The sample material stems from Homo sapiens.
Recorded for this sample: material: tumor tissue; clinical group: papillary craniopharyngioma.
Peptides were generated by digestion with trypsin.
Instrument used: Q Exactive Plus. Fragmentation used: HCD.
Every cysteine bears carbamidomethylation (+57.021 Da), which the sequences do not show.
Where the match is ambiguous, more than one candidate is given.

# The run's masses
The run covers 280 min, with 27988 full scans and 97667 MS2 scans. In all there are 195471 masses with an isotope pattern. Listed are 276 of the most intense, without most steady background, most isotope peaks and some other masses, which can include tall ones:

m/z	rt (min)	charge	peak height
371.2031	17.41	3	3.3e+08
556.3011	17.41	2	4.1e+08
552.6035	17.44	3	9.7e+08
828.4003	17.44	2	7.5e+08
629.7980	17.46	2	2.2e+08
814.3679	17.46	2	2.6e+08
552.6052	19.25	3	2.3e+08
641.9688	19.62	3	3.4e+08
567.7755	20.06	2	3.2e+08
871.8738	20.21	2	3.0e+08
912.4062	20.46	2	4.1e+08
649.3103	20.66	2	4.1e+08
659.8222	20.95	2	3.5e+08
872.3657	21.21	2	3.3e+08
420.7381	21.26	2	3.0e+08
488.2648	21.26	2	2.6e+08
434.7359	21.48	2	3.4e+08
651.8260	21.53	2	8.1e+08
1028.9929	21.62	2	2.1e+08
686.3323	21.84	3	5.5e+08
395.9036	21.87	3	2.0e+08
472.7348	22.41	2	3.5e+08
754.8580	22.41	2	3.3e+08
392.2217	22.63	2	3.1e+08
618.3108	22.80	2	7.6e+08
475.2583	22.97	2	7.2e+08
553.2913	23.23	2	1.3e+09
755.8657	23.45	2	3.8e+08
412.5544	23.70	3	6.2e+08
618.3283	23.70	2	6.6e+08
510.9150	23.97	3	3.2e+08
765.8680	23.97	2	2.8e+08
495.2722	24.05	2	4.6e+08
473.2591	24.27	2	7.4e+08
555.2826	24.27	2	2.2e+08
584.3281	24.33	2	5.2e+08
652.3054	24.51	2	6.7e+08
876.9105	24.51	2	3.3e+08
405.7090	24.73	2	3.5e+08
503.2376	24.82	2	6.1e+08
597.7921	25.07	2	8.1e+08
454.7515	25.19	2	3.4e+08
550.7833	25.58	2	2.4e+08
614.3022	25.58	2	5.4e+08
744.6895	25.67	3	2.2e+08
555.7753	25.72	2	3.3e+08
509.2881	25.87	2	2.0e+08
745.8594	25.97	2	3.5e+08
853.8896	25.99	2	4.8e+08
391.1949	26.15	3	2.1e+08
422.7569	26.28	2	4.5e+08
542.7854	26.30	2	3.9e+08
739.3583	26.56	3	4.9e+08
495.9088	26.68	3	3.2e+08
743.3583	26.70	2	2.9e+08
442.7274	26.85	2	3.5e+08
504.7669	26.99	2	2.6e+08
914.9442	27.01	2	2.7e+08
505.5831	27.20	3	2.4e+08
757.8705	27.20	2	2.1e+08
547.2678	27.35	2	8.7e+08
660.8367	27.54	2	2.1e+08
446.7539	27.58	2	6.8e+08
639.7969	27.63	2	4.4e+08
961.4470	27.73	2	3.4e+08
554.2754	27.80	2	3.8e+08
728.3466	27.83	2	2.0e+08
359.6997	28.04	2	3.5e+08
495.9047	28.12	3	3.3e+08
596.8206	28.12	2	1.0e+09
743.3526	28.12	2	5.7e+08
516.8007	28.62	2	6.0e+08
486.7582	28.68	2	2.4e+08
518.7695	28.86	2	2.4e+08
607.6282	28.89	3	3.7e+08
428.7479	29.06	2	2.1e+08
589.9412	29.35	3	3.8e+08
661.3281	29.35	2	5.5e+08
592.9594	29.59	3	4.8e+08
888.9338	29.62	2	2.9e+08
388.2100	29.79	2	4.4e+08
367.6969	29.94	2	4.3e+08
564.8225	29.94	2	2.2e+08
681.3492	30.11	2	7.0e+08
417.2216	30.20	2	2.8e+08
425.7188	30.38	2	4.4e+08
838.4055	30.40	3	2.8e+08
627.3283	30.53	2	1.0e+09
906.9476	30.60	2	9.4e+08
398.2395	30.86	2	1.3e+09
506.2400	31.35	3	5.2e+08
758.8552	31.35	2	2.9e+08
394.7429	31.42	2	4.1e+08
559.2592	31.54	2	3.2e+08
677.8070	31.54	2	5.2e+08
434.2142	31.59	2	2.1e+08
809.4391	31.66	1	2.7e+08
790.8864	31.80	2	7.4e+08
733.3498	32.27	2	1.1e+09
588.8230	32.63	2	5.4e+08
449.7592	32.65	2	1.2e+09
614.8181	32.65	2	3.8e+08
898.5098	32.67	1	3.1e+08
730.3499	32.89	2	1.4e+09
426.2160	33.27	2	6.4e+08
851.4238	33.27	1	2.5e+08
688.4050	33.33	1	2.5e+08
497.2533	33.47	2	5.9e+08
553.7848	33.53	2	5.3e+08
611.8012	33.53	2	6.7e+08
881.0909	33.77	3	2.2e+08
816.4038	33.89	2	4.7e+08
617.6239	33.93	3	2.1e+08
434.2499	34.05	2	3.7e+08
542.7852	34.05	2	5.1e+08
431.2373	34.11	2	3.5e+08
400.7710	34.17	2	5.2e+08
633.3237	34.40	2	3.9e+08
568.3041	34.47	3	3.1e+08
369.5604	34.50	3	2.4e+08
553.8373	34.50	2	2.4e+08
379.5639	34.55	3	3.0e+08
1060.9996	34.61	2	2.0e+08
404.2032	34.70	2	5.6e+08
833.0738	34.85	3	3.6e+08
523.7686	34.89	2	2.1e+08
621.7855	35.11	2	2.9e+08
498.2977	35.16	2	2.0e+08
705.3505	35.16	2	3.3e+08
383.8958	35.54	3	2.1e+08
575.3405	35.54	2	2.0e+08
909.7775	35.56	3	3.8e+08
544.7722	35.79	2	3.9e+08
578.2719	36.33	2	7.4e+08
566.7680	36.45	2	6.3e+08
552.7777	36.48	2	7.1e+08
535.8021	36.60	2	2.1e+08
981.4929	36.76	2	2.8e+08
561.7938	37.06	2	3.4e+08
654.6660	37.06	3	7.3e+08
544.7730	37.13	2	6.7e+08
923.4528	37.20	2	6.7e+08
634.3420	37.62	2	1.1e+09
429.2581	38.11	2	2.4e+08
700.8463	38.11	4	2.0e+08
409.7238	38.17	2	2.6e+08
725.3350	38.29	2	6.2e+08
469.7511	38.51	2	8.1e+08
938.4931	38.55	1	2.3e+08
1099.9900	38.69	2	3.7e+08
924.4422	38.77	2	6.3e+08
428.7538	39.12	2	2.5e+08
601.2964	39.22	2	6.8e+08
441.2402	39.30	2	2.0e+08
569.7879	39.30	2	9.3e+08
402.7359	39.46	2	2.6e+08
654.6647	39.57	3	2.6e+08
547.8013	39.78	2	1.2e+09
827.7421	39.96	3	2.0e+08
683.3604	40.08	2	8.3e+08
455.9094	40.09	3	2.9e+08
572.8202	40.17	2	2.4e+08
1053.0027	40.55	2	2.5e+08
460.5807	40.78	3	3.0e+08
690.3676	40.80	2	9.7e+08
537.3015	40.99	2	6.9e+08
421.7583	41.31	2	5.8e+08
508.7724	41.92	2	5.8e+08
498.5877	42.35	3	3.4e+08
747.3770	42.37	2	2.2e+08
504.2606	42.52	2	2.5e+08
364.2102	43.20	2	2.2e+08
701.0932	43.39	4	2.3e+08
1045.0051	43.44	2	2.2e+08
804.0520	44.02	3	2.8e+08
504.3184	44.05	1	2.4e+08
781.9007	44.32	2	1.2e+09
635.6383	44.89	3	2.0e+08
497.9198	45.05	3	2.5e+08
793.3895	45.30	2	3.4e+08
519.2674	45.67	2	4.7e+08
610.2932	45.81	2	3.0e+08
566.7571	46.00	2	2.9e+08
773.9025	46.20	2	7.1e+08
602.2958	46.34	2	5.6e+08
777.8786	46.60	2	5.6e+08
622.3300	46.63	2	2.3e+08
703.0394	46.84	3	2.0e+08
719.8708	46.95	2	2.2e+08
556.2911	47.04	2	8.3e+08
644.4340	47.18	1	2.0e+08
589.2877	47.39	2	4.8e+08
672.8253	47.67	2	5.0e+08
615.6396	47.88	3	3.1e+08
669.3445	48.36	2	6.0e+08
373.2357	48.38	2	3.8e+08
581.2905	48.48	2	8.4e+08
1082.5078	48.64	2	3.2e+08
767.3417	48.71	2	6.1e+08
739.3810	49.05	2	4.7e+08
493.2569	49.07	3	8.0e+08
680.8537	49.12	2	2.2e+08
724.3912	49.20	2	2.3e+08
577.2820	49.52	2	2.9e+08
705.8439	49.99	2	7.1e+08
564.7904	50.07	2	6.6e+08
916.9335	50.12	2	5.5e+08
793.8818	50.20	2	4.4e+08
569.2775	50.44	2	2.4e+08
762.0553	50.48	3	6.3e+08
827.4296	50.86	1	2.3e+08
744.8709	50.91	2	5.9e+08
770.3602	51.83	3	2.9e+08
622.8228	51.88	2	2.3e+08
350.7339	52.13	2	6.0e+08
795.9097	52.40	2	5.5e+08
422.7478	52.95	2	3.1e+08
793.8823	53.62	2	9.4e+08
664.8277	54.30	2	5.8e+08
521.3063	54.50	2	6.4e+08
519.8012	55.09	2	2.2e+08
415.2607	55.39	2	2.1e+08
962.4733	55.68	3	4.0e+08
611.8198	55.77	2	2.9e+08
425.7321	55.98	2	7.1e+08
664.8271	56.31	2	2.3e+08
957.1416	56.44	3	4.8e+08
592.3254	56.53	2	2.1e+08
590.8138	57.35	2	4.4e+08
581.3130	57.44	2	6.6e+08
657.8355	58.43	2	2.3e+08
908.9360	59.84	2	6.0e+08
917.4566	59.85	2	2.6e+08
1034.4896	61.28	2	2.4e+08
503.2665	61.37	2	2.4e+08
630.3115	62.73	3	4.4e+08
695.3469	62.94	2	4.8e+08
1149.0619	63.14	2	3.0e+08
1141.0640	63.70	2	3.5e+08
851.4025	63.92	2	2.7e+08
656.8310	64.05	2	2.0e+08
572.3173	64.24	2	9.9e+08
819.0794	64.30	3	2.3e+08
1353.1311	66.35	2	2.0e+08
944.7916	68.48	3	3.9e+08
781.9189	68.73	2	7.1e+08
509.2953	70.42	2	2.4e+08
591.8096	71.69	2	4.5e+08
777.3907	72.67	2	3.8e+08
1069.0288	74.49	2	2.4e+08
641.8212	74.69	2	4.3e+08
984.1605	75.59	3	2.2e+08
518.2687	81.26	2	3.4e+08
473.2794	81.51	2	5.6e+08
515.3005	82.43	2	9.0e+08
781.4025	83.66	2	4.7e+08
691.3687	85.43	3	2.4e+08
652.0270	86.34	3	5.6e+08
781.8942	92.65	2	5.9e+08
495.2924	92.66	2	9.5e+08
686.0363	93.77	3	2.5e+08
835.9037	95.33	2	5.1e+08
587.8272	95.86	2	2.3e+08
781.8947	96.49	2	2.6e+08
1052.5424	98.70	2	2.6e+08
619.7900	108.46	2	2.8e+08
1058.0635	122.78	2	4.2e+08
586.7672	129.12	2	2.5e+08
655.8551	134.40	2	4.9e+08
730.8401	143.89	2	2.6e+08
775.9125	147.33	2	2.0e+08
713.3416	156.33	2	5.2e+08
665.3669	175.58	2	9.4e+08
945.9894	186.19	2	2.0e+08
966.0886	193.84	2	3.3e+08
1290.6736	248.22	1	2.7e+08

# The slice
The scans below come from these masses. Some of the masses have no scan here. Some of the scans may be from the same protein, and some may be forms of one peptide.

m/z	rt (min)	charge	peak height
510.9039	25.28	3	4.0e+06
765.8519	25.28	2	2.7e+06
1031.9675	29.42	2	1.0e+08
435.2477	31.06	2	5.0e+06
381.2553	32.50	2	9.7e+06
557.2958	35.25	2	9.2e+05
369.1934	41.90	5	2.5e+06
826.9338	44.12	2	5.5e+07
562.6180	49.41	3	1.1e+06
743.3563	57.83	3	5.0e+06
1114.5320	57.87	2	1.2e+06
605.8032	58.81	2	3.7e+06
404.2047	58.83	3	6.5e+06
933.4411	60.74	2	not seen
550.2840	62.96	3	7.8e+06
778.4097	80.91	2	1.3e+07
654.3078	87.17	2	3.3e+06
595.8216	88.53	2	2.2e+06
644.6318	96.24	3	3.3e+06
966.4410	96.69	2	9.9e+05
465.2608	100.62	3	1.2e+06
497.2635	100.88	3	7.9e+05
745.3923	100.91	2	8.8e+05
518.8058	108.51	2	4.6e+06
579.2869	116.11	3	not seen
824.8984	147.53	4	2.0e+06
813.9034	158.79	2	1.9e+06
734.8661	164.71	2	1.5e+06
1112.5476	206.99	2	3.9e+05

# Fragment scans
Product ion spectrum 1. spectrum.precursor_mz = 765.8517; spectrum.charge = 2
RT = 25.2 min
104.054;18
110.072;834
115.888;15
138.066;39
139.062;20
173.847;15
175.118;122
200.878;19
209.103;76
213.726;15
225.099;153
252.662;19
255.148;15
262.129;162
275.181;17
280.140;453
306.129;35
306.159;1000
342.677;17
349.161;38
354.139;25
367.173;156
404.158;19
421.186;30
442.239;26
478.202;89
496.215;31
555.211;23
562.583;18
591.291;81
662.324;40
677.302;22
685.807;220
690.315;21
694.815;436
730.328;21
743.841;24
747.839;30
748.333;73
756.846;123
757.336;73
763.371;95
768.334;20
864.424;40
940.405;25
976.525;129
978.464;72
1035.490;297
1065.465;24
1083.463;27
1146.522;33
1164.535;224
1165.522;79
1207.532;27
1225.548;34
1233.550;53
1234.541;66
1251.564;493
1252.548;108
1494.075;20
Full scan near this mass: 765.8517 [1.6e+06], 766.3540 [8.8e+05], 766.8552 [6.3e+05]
Possible sequences: {"AAHSEGNTTAGLDMR": "secure, 99%"}
Interpreted peaks:
- 306.16: y2
- 110.07: imm(H)
- 1251.56: y12
- 280.14: b3
- 694.82: y13²⁺
- 1035.49: y10
- 1164.54: y11
- 685.81: y13-H2O²⁺
- 262.13: b3-H2O
- 367.17: b4
- 225.10: internal HS
- 756.85: p-H2O²⁺
- 175.12: y1
- 763.37: y7
- 478.20: b5-H2O
- 591.29: y5
- 209.10: internal AH
- 757.34: p-NH3²⁺
- 978.46: y9
- 1234.54: y12-NH3
- 1233.55: y12-H2O
- 864.42: y8
- 662.32: y6
- 349.16: b4-H2O
- 1225.55: b13
- 1146.52: y11-H2O
- 496.22: b5
- 421.19: y3
- 1207.53: b13-H2O
- 940.41: b10
- 354.14: internal HSE
- 730.33: y14²⁺
- 768.33: b8
- 404.16: y3-NH3
- 104.05: imm(M)

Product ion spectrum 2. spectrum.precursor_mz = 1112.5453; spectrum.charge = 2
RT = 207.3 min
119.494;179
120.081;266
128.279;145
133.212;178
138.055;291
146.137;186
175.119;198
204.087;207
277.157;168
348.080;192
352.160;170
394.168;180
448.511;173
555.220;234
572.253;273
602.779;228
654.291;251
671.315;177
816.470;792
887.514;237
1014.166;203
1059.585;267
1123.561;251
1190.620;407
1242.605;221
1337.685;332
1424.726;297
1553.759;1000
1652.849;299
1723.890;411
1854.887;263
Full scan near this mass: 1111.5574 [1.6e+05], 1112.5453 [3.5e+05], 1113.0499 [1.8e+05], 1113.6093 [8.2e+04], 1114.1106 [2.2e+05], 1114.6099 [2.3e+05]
Possible sequences: {"NPSAMAVESFMATAPFVQIGR": "secure, 99%"}
Interpreted peaks:
- 1553.76: y14
- 816.47: y7
- 1723.89: y16
- 1190.62: y11
- 1337.69: y12
- 1652.85: y15
- 1424.73: y13
- 572.25: b6
- 1059.59: y10
- 120.08: imm(F)
- 654.29: b7-NH3
- 887.51: y8
- 555.22: b6-NH3
- 175.12: y1
- 671.32: b7
- 352.16: b4-H2O

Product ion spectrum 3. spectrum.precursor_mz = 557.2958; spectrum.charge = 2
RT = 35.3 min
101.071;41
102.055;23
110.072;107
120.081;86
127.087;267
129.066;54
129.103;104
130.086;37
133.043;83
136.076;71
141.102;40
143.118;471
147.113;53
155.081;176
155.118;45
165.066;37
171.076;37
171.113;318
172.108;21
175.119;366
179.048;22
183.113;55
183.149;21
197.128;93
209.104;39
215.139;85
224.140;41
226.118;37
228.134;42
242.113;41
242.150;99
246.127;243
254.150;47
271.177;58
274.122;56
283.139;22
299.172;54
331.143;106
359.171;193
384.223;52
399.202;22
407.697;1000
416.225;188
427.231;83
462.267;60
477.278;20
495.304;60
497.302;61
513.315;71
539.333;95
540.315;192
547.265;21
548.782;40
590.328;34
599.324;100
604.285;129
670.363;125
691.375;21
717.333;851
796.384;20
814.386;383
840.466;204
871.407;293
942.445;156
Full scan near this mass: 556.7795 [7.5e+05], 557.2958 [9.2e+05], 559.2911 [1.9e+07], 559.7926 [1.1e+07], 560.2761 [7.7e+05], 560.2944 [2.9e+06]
Possible sequences: {"CLGLAHSLSR": "secure, 99%"}
Interpreted peaks:
- 175.12: y1
- 246.13: a2
- 840.47: y8
- 670.36: y6
- 110.07: imm(H)
- 331.14: b3
- 599.32: y5
- 133.04: a1
- 462.27: y4
- 274.12: b2
- 548.78: p-NH3²⁺
- 477.28: y9²⁺

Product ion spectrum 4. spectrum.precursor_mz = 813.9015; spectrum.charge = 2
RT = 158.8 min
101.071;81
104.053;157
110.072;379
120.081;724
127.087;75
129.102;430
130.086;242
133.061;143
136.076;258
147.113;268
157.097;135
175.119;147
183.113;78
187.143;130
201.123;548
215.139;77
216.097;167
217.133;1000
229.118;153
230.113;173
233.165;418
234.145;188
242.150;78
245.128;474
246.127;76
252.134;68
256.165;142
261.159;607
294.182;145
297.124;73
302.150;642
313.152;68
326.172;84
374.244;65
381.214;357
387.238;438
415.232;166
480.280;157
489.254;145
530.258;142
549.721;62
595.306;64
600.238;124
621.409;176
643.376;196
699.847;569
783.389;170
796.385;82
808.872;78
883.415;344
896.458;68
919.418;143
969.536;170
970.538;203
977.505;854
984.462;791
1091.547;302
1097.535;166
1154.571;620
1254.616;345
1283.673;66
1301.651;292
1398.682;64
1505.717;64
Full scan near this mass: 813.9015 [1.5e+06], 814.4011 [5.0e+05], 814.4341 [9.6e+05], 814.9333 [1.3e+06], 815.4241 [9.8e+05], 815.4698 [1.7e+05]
Possible sequences: {"DIPFGITSNSDVFSK": "secure, 99%"}
Interpreted peaks:
- 984.46: y9
- 120.08: imm(F)
- 302.15: internal PFG
- 1154.57: y11
- 699.85: y13²⁺
- 201.12: a2
- 129.10: y1-H2O
- 381.21: y3
- 883.42: y8
- 1301.65: y12
- 147.11: y1
- 130.09: y1-NH3
- 234.15: y2
- 415.23: internal IPFG
- 1097.54: y10
- 480.28: y4
- 229.12: b2
- 530.26: b5
- 326.17: b3
- 796.39: y7
- 595.31: y5
- 1398.68: y13

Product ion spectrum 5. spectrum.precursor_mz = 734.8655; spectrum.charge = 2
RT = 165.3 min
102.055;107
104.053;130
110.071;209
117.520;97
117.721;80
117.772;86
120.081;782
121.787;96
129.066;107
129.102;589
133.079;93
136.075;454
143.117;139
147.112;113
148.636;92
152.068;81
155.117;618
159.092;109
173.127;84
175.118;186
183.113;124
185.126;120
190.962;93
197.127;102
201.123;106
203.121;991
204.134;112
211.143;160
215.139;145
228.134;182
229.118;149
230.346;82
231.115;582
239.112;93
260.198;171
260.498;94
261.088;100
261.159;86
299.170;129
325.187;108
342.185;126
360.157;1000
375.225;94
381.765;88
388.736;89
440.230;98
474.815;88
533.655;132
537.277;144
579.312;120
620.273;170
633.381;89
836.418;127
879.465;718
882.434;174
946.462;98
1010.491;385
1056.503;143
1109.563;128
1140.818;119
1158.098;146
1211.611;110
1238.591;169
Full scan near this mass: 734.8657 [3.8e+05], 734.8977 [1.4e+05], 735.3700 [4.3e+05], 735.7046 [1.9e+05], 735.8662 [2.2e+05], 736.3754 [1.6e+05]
Possible sequences: {"VMEVMPLMYDLK": "secure, 99%"}
Interpreted peaks:
- 360.16: b3
- 203.12: a2
- 879.47: y7
- 129.10: y1-H2O
- 231.12: b2
- 136.08: imm(Y)
- 1010.49: y8
- 260.20: y2
- 620.27: internal PLMYD
- 1238.59: y10
- 211.14: internal PL
- 229.12: internal EV
- 104.05: imm(M)
- 1109.56: y9
- 342.19: internal MPL
- 147.11: y1
- 102.06: imm(E)
- 201.12: internal EV-CO
- 261.09: internal ME
- 440.23: y7²⁺
- 375.23: y3

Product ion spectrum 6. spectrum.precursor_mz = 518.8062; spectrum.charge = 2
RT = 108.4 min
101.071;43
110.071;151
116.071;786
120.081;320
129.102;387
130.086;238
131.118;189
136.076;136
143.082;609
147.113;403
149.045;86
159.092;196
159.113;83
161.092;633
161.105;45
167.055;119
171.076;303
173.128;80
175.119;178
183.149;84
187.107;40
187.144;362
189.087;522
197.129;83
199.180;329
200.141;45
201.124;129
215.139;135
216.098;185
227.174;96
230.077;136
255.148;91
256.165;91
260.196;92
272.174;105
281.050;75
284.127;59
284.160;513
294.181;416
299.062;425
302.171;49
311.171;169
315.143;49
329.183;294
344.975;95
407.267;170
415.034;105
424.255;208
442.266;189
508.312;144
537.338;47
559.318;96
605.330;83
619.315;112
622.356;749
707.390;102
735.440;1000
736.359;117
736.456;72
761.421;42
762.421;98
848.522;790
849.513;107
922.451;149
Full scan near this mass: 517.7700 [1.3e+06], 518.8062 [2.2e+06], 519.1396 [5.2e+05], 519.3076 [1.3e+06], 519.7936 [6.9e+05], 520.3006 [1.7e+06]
Possible sequences: {"STLINTLFK": "secure, 99%"}
Interpreted peaks:
- 735.44: y6
- 848.52: y7
- 622.36: y5
- 161.09: a2
- 189.09: b2
- 284.16: b3-H2O
- 294.18: y2
- 147.11: y1
- 129.10: y1-H2O
- 187.14: internal TL-CO
- 199.18: internal LI-CO
- 120.08: imm(F)
- 171.08: b2-H2O
- 329.18: internal INT
- 130.09: y1-NH3
- 442.27: internal TLIN
- 216.10: internal NT
- 407.27: y3
- 311.17: internal INT-H2O
- 508.31: y4
- 215.14: internal TL
- 227.17: internal LI
- 197.13: internal TL-H2O
- 605.33: y5-NH3
- 302.17: b3

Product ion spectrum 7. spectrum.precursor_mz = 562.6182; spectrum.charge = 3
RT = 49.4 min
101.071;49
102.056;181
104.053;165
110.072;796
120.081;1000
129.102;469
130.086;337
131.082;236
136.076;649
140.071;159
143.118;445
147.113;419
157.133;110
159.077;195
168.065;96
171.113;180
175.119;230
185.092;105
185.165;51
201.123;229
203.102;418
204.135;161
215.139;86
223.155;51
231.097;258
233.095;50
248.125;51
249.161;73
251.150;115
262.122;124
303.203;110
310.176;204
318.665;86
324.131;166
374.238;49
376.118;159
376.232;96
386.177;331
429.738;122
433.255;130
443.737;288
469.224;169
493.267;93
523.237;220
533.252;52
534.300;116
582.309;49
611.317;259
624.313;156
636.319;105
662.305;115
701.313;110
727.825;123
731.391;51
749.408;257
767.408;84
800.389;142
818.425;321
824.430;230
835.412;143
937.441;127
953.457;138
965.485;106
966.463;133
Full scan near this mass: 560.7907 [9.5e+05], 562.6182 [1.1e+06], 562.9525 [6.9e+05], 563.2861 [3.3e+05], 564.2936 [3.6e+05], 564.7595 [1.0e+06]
Possible sequences: {"N(+0.98)RNHLLHVFDEYK": "uncertain, 60%", "NRN(+0.98)HLLHVFDEYK": "outside chance, 35%"}
Same sequence; the site is what is uncertain.
Interpreted peaks (best match):
- 120.08: imm(F)
- 110.07: imm(H)
- 136.08: imm(Y)
- 129.10: y1-H2O
- 147.11: y1
- 130.09: y1-NH3
- 386.18: b3
- 443.74: b7²⁺
- 749.41: b6
- 523.24: b4
- 310.18: y2
- 102.06: imm(E)
- 469.22: y7²⁺
- 624.31: b10²⁺
- 800.39: y6
- 937.44: y7
- 262.12: b4²⁺
- 251.15: internal HL
- 701.31: y5
- 636.32: b5
- 493.27: b8²⁺
- 318.67: b5²⁺
- 223.16: internal HL-CO
- 731.39: b6-H2O
- 582.31: y9²⁺

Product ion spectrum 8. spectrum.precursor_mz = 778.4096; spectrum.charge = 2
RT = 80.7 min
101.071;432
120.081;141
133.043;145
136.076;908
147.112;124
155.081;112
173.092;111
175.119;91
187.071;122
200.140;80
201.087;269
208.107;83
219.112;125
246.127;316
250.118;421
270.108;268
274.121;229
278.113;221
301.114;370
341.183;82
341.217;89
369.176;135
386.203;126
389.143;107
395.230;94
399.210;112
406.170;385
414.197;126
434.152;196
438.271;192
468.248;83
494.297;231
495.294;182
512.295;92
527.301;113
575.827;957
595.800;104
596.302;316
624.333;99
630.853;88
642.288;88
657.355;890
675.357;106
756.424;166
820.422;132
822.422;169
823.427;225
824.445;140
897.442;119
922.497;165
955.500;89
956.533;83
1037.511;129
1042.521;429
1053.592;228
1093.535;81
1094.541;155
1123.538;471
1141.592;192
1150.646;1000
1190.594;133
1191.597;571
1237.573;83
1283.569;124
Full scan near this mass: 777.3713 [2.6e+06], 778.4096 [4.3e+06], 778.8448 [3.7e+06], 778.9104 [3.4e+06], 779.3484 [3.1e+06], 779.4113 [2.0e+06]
Possible sequences: {"NYQPPTVVPGGDLAK": "secure, 99%"}
Interpreted peaks:
- 1150.65: y12
- 575.83: y12²⁺
- 136.08: imm(Y)
- 657.36: y7
- 101.07: imm(Q)
- 250.12: a2
- 406.17: b3
- 494.30: internal PPTVV
- 1053.59: y11
- 278.11: b2
- 756.42: y8
- 147.11: y1
- 527.30: y11²⁺
- 389.14: b3-NH3
- 395.23: internal PPTV
- 630.85: y13-H2O²⁺
- 956.53: y10
- 1093.54: b11-NH3
- 200.14: y2-H2O

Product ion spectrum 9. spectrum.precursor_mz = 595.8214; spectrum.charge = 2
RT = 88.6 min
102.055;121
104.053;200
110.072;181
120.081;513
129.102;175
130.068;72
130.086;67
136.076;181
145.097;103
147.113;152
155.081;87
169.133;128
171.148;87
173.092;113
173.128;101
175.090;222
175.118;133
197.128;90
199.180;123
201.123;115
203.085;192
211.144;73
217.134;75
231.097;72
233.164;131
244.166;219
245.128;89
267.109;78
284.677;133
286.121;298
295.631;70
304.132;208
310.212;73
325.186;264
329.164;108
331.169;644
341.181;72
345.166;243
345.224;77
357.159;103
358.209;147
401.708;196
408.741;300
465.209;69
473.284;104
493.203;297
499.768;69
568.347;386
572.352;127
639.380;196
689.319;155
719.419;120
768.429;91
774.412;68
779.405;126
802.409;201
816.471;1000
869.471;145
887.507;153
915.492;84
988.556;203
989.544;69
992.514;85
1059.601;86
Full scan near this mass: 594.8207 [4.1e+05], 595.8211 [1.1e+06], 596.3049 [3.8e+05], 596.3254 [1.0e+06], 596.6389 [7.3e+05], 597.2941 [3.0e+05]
Against scan 2, the neutral mass is about 1033.45 Da lighter. Recurring here: that scan's y1, y7, y8 and y10.
Possible sequences: {"MATAPFVQIGR": "secure, 99%"}
Interpreted peaks:
- 816.47: y7
- 120.08: imm(F)
- 408.74: y7²⁺
- 286.12: b3-H2O
- 175.09: a2
- 304.13: b3
- 988.56: y9
- 104.05: imm(M)
- 203.09: b2
- 887.51: y8
- 175.12: y1
- 572.35: y5
- 719.42: y6
- 473.28: y4
- 357.16: b4-H2O
- 1059.60: y10
- 345.22: y3
- 341.18: internal ATAP

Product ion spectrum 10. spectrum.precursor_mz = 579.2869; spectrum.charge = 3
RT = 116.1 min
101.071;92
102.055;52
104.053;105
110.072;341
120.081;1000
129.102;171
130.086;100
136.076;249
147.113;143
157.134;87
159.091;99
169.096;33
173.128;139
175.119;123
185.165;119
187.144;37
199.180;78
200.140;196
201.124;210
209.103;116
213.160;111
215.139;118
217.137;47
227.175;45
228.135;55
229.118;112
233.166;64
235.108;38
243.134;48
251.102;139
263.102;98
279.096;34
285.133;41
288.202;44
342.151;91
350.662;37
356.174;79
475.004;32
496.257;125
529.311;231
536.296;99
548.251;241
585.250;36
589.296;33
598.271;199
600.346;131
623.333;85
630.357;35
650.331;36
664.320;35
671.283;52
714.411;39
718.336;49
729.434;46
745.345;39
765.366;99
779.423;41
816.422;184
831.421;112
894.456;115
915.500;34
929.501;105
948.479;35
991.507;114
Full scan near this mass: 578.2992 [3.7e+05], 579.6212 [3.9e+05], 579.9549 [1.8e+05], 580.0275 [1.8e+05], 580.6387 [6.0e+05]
Possible sequences: {"AHFQNFPN(+0.98)GVTDFIK": "secure, 99%"}
Interpreted peaks:
- 120.08: imm(F)
- 110.07: imm(H)
- 548.25: b10-H2O²⁺
- 598.27: b5
- 129.10: y1-H2O
- 147.11: y1
- 496.26: y9²⁺
- 209.10: b2
- 894.46: y8
- 991.51: y9
- 130.09: y1-NH3
- 101.07: imm(Q)
- 623.33: y5
- 356.17: b3
- 779.42: y7
- 745.35: b6
- 585.25: internal PN(+0.98)GVTD

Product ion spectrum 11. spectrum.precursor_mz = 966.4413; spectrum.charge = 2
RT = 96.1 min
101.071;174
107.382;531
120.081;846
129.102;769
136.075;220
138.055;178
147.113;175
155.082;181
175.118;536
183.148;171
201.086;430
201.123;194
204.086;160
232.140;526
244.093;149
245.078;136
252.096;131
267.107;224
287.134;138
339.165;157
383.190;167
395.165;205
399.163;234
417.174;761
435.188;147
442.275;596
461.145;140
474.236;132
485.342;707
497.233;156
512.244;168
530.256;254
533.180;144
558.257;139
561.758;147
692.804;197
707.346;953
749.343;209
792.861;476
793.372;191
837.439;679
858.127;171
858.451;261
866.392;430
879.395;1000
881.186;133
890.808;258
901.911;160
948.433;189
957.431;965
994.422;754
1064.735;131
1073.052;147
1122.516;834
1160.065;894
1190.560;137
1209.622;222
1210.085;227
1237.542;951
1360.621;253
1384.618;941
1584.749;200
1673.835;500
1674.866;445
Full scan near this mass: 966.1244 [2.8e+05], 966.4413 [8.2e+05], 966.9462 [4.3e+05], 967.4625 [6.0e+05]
Possible sequences: {"EAFSLFDKDGDGCITTR": "secure, 99%"}
Interpreted peaks:
- 879.40: y8
- 957.43: p-H2O²⁺
- 707.35: y6
- 1237.54: y11
- 1384.62: y12
- 120.08: imm(F)
- 1122.52: y10
- 417.17: b4-H2O
- 994.42: y9
- 175.12: y1
- 792.86: y14²⁺
- 201.09: b2
- 866.39: y15²⁺
- 530.26: b5-H2O
- 749.34: y13²⁺
- 1584.75: y14
- 692.80: y12²⁺
- 201.12: internal SL
- 901.91: y16²⁺
- 561.76: y10²⁺
- 435.19: b4

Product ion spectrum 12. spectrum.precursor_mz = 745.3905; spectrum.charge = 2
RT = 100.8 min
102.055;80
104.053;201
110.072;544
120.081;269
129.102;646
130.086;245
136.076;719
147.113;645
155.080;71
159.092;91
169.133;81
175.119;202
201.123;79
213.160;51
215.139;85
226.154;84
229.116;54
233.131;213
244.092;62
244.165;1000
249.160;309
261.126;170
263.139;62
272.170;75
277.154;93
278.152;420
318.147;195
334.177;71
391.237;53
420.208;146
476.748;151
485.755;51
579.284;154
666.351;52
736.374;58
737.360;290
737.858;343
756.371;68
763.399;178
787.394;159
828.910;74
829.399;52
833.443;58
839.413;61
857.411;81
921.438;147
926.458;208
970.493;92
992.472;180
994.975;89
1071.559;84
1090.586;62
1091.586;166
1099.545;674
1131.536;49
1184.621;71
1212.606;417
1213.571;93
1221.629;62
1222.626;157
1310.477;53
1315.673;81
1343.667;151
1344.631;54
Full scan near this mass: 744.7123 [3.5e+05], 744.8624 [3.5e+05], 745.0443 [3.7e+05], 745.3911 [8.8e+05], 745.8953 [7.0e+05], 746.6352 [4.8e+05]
Possible sequences: {"RMPELETLEIMK": "secure, 99%"}
Interpreted peaks:
- 1099.55: b9
- 129.10: y1-H2O
- 147.11: y1
- 278.15: y2
- 130.09: y1-NH3
- 104.05: imm(M)
- 261.13: y2-NH3
- 476.75: b8-H2O²⁺
- 1343.67: b11
- 420.21: b7-H2O²⁺
- 970.49: b8
- 857.41: b7
- 1315.67: y11-H2O
- 102.06: imm(E)
- 1184.62: y10-H2O
- 756.37: b6
- 839.41: b7-H2O
- 391.24: y3
- 485.76: b8²⁺

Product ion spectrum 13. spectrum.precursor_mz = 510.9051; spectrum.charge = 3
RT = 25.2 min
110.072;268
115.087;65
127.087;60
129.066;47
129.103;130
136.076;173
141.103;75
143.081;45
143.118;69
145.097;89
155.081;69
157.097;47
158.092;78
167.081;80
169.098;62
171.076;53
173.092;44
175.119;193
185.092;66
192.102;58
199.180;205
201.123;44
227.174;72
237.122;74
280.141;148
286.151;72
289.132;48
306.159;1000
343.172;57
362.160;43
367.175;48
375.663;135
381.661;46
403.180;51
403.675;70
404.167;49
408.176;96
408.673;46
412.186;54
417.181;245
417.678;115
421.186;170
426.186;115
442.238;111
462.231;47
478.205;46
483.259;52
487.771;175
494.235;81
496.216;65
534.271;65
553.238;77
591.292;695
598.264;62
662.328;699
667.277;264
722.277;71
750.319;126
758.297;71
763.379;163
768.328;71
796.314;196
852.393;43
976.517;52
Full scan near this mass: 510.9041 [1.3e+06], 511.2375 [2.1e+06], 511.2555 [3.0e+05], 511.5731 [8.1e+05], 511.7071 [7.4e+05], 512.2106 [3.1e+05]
Same neutral mass as scan 1, at another charge and at about the same time. Shared peaks include scan 1's b5, b8, y1, y2, y3, y5, y6 and y7.
Possible sequences: {"AAHSEGNTTAGLDMR": "secure, 99%"}
Interpreted peaks:
- 306.16: y2
- 662.33: y6
- 591.29: y5
- 110.07: imm(H)
- 667.28: b7
- 417.18: internal GLDM
- 175.12: y1
- 421.19: y3
- 763.38: y7
- 280.14: b3
- 375.66: b8-H2O²⁺
- 750.32: b8-H2O
- 426.19: b9-H2O²⁺
- 145.10: internal TA-CO
- 158.09: y1-NH3
- 553.24: b6
- 768.33: b8
- 155.08: internal TA-H2O
- 534.27: y4
- 496.22: b5
- 115.09: a2
- 403.18: y3-H2O
- 367.18: b4
- 289.13: y2-NH3
- 129.07: internal AG
- 478.21: b5-H2O
- 143.08: b2
- 173.09: internal TA

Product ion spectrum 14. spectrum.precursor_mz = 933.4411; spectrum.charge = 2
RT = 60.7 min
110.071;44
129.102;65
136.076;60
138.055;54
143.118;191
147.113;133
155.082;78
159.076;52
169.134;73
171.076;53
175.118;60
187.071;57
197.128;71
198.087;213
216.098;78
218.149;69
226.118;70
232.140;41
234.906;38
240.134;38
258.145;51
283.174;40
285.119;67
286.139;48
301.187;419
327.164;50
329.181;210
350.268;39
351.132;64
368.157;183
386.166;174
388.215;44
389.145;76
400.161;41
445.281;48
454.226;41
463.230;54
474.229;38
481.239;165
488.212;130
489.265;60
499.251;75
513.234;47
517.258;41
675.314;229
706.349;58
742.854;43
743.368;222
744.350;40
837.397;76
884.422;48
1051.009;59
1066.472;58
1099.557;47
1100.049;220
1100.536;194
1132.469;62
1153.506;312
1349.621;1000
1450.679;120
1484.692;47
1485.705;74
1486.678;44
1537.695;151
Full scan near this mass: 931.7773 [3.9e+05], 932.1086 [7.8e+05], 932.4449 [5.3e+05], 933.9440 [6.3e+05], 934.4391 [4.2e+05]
Possible sequences: {"ASGISTPVSNDMCTQVAK": "secure, 99%"}
Interpreted peaks:
- 1349.62: y12
- 301.19: a4
- 1153.51: y10
- 675.31: y12²⁺
- 198.09: b3-H2O
- 329.18: b4
- 1537.70: y14
- 147.11: y1
- 1450.68: y13
- 216.10: b3
- 837.40: y7
- 499.25: b6-H2O
- 169.13: internal PV-CO
- 197.13: internal PV
- 218.15: y2
- 129.10: y1-H2O
- 489.27: a6
- 1066.47: y9
- 706.35: y6
- 159.08: b2
- 258.15: internal SGI
- 286.14: internal STP
- 445.28: y4
- 513.23: internal PVSND
- 517.26: b6
- 240.13: internal SGI-H2O

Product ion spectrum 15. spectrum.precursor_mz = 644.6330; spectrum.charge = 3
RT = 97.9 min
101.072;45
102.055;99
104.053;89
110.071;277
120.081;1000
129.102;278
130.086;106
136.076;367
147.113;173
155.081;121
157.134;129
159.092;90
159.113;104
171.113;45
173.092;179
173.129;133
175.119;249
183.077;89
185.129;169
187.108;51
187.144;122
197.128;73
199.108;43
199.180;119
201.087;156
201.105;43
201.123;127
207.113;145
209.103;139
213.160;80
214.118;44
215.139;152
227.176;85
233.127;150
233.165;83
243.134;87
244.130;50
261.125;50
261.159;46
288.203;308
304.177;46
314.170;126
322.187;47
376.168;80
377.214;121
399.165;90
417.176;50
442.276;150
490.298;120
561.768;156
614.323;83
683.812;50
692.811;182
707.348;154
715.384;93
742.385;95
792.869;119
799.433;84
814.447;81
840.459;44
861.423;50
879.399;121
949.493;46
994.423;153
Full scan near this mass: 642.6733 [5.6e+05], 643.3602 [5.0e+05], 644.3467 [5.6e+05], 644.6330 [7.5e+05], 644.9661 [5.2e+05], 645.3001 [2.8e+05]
The same neutral mass as scan 11, at another charge, but 2 min later. Recurring here: that scan's b2, y1, y6, y8, y9, y10²⁺, y12²⁺ and y14²⁺.
Possible sequences: {"EAFSLFDKDGDGCITTR": "secure, 99%"}
Interpreted peaks:
- 120.08: imm(F)
- 175.12: y1
- 692.81: y12²⁺
- 173.09: a2
- 561.77: y10²⁺
- 201.09: b2
- 707.35: y6
- 994.42: y9
- 377.21: y3
- 879.40: y8
- 490.30: y4
- 792.87: y14²⁺
- 102.06: a1
- 183.08: b2-H2O
- 417.18: b4-H2O
- 683.81: y12-H2O²⁺

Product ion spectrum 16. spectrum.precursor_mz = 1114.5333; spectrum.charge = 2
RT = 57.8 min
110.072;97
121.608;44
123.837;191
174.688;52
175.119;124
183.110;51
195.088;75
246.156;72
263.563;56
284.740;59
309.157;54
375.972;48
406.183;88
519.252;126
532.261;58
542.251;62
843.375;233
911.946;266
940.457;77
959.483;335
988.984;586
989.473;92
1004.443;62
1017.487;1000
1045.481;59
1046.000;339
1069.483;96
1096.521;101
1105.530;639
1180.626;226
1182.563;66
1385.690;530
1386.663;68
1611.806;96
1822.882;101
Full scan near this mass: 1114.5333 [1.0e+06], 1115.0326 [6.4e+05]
Possible sequences: {"HGGPGPGGPEPELSPITEGSEAR": "secure, 99%"}
Interpreted peaks:
- 1017.49: y21²⁺
- 1105.53: p-H2O²⁺
- 988.98: y20²⁺
- 1385.69: y13
- 1046.00: y22²⁺
- 959.48: y9
- 911.95: y18²⁺
- 843.38: b10
- 519.25: y5
- 175.12: y1
- 1822.88: y18
- 110.07: imm(H)
- 1069.48: b12
- 1611.81: y15
- 406.18: b5
- 940.46: y19²⁺
- 195.09: b2
- 246.16: y2
- 1182.56: b13
- 542.25: b7-H2O
- 309.16: internal GPGP

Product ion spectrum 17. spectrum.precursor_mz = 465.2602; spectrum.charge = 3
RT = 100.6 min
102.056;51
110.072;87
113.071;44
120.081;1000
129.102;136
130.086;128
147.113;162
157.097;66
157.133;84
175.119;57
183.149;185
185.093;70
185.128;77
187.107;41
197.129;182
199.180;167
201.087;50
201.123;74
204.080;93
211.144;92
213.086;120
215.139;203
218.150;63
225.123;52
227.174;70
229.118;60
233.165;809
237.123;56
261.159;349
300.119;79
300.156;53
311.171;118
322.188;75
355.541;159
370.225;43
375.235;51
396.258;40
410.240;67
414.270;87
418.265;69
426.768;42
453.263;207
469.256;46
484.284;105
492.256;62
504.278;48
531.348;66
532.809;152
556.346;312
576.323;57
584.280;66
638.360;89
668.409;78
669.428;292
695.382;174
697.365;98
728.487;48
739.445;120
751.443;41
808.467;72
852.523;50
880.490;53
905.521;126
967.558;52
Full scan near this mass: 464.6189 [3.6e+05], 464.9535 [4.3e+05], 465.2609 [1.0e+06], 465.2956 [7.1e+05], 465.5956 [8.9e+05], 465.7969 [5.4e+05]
Possible sequences: {"ELSPDIAHLASLK": "secure, 99%"}
Interpreted peaks:
- 215.14: a2
- 147.11: y1
- 355.54: y10³⁺
- 532.81: y10²⁺
- 129.10: y1-H2O
- 130.09: y1-NH3
- 739.45: y7
- 484.28: y9²⁺
- 110.07: imm(H)
- 300.12: internal SPD
- 668.41: y6
- 322.19: internal IAH
- 201.12: y4-NH3²⁺
- 418.27: y4
- 531.35: y5
- 576.32: y11²⁺
- 300.16: internal DIA
- 225.12: b2-H2O
- 967.56: y9
- 102.06: a1
- 852.52: y8
- 370.23: y7²⁺
- 426.77: y8²⁺

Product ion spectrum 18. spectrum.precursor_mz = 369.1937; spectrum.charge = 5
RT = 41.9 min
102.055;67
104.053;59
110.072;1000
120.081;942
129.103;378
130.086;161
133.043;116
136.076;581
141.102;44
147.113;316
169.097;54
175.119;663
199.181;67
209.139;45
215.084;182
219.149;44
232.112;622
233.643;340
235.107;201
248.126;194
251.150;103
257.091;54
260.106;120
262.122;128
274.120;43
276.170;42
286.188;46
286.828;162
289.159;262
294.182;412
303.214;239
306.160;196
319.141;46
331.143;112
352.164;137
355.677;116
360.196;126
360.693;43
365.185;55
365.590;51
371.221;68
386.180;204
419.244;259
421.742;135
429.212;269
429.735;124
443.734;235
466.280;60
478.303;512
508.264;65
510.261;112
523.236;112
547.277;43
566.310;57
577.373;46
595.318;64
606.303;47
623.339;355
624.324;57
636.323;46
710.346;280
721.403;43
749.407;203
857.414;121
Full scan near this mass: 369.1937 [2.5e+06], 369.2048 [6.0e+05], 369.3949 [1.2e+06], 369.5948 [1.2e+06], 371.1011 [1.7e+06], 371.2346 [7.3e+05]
Possible sequences: {"N(+0.98)RNHLLHVFDEYKR": "uncertain, 55%", "NRN(+0.98)HLLHVFDEYKR": "uncertain, 40%"}
Same sequence; the site is what is uncertain.
Interpreted peaks (best match):
- 110.07: imm(H)
- 120.08: imm(F)
- 175.12: y1
- 136.08: imm(Y)
- 233.64: y3²⁺
- 710.35: y5
- 429.21: y6²⁺
- 289.16: y4-H2O²⁺
- 303.21: y2
- 443.73: b7²⁺
- 386.18: b3
- 749.41: b6
- 262.12: b4²⁺
- 857.41: y6
- 355.68: y5²⁺
- 523.24: b4
- 251.15: internal HL
- 102.06: imm(E)
- 595.32: y4
- 466.28: y3
- 624.32: b10²⁺
- 365.19: y8³⁺
- 365.59: p-H2O⁵⁺
- 286.19: y2-NH3
- 636.32: b5
- 547.28: y8²⁺

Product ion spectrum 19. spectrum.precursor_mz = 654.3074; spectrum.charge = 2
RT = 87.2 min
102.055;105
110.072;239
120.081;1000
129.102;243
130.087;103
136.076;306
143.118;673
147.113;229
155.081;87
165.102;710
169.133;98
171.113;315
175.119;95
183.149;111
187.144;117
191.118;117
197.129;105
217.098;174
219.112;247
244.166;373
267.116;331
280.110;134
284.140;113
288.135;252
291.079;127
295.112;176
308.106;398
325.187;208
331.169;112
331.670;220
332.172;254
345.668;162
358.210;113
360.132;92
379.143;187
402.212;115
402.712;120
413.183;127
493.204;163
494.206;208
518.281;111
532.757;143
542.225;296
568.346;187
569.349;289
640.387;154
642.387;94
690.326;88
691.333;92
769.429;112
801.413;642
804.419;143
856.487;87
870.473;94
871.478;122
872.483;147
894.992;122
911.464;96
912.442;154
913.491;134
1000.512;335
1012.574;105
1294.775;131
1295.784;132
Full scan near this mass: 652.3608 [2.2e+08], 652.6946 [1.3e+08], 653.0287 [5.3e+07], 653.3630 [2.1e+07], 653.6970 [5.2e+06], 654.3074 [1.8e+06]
Possible sequences: {"FCAQPWEEIK": "secure, 99%"}
Interpreted peaks:
- 120.08: imm(F)
- 801.41: y6
- 308.11: b2
- 1000.51: y8
- 542.23: internal PWEE
- 129.10: y1-H2O
- 147.11: y1
- 379.14: b3
- 912.44: y7-NH3
- 280.11: a2
- 413.18: internal PWE
- 518.28: y4
- 102.06: imm(E)
- 130.09: y1-NH3
- 911.46: y7-H2O
- 360.13: internal CAQ

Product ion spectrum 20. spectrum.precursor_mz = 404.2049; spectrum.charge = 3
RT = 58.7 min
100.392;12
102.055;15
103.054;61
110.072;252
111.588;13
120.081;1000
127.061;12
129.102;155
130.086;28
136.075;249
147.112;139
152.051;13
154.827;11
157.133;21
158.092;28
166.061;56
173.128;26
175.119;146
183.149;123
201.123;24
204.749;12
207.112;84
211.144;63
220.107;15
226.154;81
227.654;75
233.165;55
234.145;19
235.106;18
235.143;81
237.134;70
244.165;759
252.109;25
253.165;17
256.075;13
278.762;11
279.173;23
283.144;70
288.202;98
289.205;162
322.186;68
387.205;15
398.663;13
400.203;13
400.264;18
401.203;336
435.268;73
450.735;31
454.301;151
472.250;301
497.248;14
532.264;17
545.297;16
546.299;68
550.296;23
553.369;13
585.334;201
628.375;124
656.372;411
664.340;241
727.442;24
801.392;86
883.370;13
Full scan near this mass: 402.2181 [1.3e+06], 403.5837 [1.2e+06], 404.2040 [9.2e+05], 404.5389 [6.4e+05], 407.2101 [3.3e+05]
Possible sequences: {"FYVHNDIFR": "secure, 99%"}
Interpreted peaks:
- 120.08: imm(F)
- 401.20: y6²⁺
- 110.07: imm(H)
- 136.08: imm(Y)
- 664.34: y5
- 175.12: y1
- 801.39: y6
- 435.27: y3
- 283.14: a2
- 237.13: internal VH
- 322.19: y2
- 450.74: y7²⁺
- 158.09: y1-NH3
- 252.11: internal HN
- 550.30: y4
- 532.26: y8²⁺

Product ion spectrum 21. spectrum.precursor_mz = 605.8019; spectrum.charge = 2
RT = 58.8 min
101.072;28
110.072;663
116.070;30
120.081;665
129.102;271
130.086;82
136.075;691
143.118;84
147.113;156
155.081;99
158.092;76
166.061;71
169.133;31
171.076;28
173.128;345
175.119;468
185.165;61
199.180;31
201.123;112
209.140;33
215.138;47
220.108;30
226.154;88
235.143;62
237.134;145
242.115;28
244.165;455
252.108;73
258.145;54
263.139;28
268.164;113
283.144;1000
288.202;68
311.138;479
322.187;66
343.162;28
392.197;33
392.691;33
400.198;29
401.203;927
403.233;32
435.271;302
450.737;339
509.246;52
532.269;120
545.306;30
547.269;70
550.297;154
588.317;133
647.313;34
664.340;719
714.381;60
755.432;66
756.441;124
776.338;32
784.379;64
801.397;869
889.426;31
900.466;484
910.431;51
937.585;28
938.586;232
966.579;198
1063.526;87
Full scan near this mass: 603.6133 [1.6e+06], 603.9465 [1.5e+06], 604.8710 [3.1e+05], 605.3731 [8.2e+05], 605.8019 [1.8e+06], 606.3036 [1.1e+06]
Same neutral mass as scan 20, at another charge and at about the same time. The peaks in common include that scan's y2, y3, y4, y5, y6, y6²⁺, y7²⁺ and y8²⁺.
Possible sequences: {"FYVHNDIFR": "secure, 99%"}
Interpreted peaks:
- 283.14: a2
- 401.20: y6²⁺
- 801.40: y6
- 664.34: y5
- 136.08: imm(Y)
- 120.08: imm(F)
- 110.07: imm(H)
- 900.47: y7
- 311.14: b2
- 175.12: y1
- 450.74: y7²⁺
- 435.27: y3
- 550.30: y4
- 237.13: internal VH
- 532.27: y8²⁺
- 1063.53: y8
- 158.09: y1-NH3
- 252.11: internal HN
- 547.27: b4
- 322.19: y2
- 784.38: y6-NH3
- 235.14: internal YV-CO
- 647.31: y5-NH3
- 209.14: internal VH-CO
- 392.20: b3-H2O
- 392.69: y6-NH3²⁺
- 776.34: b6
- 889.43: b7
- 400.20: internal YVH
- 343.16: internal NDI
- 263.14: internal YV

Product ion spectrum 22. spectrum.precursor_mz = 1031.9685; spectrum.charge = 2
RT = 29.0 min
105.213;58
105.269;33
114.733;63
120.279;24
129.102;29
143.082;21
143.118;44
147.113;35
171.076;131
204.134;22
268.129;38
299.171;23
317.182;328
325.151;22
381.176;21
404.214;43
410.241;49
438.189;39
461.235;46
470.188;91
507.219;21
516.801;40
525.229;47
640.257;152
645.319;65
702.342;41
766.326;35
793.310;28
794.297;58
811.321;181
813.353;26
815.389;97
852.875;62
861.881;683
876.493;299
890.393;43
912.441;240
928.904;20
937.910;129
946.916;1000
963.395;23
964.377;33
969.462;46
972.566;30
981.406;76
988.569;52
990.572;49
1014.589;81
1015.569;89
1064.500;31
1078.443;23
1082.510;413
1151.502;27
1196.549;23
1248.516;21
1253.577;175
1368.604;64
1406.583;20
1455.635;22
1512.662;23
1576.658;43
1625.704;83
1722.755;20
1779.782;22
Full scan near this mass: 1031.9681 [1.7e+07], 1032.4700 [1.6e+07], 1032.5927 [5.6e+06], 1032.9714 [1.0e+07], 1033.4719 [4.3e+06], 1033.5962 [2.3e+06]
Possible sequences: {"AEFIM(+15.99)SATPTMGNTDFWK": "uncertain, 45%"}
Interpreted peaks:
- 1253.58: b12
- 981.41: y8-NH3
- 1368.60: y12
- 461.24: b4
- 702.34: b7-CH4SO
- 147.11: y1
- 129.10: y1-H2O
- 1196.55: b11
- 1455.64: y13

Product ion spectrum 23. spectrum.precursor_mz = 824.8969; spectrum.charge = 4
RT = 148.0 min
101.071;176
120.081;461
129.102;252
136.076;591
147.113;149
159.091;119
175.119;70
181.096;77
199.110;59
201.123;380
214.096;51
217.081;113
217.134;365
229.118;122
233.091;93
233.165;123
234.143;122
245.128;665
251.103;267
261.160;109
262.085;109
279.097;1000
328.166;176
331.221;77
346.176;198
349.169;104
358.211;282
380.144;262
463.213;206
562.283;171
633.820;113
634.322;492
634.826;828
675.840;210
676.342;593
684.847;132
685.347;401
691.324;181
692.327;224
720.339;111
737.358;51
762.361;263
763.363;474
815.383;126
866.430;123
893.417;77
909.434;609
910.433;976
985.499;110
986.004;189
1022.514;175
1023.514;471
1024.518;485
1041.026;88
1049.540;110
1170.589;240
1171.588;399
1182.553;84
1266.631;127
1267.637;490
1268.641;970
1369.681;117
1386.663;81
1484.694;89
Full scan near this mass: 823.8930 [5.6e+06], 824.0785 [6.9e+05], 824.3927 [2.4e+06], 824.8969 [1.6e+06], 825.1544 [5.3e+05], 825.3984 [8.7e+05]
Possible sequences: {"DIQN(+0.98)TQCLLNVEHLSAGCPHVTLQFADSK": "outside chance, 10%", "DIQNTQCLLNVEHLSAGCPHVTLQ(+0.98)FADSK": "outside chance, 10%", "DIQNTQCLLN(+0.98)VEHLSAGCPHVTLQFADSK": "outside chance, 10%"}
Same sequence; the site is what is uncertain.
Interpreted peaks (best match):
- 910.43: b16-H2O²⁺
- 120.08: imm(F)
- 201.12: a2
- 129.10: y1-H2O
- 101.07: imm(Q)
- 147.11: y1
- 229.12: b2
- 234.14: y2
- 349.17: y3
- 737.36: y20³⁺

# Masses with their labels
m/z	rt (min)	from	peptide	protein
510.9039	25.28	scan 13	AAHSEGNTTAGLDMR	CCT2
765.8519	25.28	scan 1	AAHSEGNTTAGLDMR	CCT2
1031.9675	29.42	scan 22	AEFIM(+15.99)SATPTMGNTDFWK (only a guess)	PARP4, if the peptide is right
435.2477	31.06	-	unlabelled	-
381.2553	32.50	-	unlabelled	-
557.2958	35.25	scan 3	CLGLAHSLSR	NOP58
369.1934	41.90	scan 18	N(+0.98)RNHLLHVFDEYKR (site uncertain)	ANXA4
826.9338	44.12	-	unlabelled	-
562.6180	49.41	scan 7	N(+0.98)RNHLLHVFDEYK (site uncertain)	ANXA4
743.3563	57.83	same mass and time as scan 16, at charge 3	HGGPGPGGPEPELSPITEGSEAR	PPP1R13L
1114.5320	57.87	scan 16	HGGPGPGGPEPELSPITEGSEAR	PPP1R13L
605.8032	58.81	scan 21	FYVHNDIFR	G3BP1
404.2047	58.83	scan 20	FYVHNDIFR	G3BP1
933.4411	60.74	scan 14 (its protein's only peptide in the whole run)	ASGISTPVSNDMCTQVAK	ADAMTSL1 (rests on one peptide)
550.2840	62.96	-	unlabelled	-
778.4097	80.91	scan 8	NYQPPTVVPGGDLAK	TUBA1B (or a close relative)
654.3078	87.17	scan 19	FCAQPWEEIK	ENTPD1
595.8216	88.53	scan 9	MATAPFVQIGR	TMEM43
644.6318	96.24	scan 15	EAFSLFDKDGDGCITTR	CALML3
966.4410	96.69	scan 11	EAFSLFDKDGDGCITTR	CALML3
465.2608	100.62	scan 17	ELSPDIAHLASLK	LRRC47
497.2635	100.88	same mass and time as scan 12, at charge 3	RMPELETLEIMK	PDPR
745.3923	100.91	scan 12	RMPELETLEIMK	PDPR
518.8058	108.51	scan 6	STLINTLFK	SEPTIN9
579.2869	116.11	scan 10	AHFQNFPN(+0.98)GVTDFIK	TNPO1
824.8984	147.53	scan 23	DIQN(+0.98)TQCLLNVEHLSAGCPHVTLQFADSK (only a guess)	SND1, if the peptide is right
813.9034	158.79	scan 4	DIPFGITSNSDVFSK	P4HB
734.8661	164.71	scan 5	VMEVMPLMYDLK	PDPR
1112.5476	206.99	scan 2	NPSAMAVESFMATAPFVQIGR	TMEM43

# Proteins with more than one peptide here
- Scans 2 and 9: 2 peptides of Transmembrane protein 43 (TMEM43, Q9BTV4). These scans cover residues 169-189 of its 400 residues.
- Scans 5 and 12: 2 peptides of Pyruvate dehydrogenase phosphatase regulatory subunit, mitochondrial (PDPR, Q8NCN5). These scans cover residues 342-353 and 434-445 of its 879 residues.
- Scans 7 and 18: 2 peptides of Annexin A4 (ANXA4, P09525). These scans cover residues 201-214 of its 319 residues.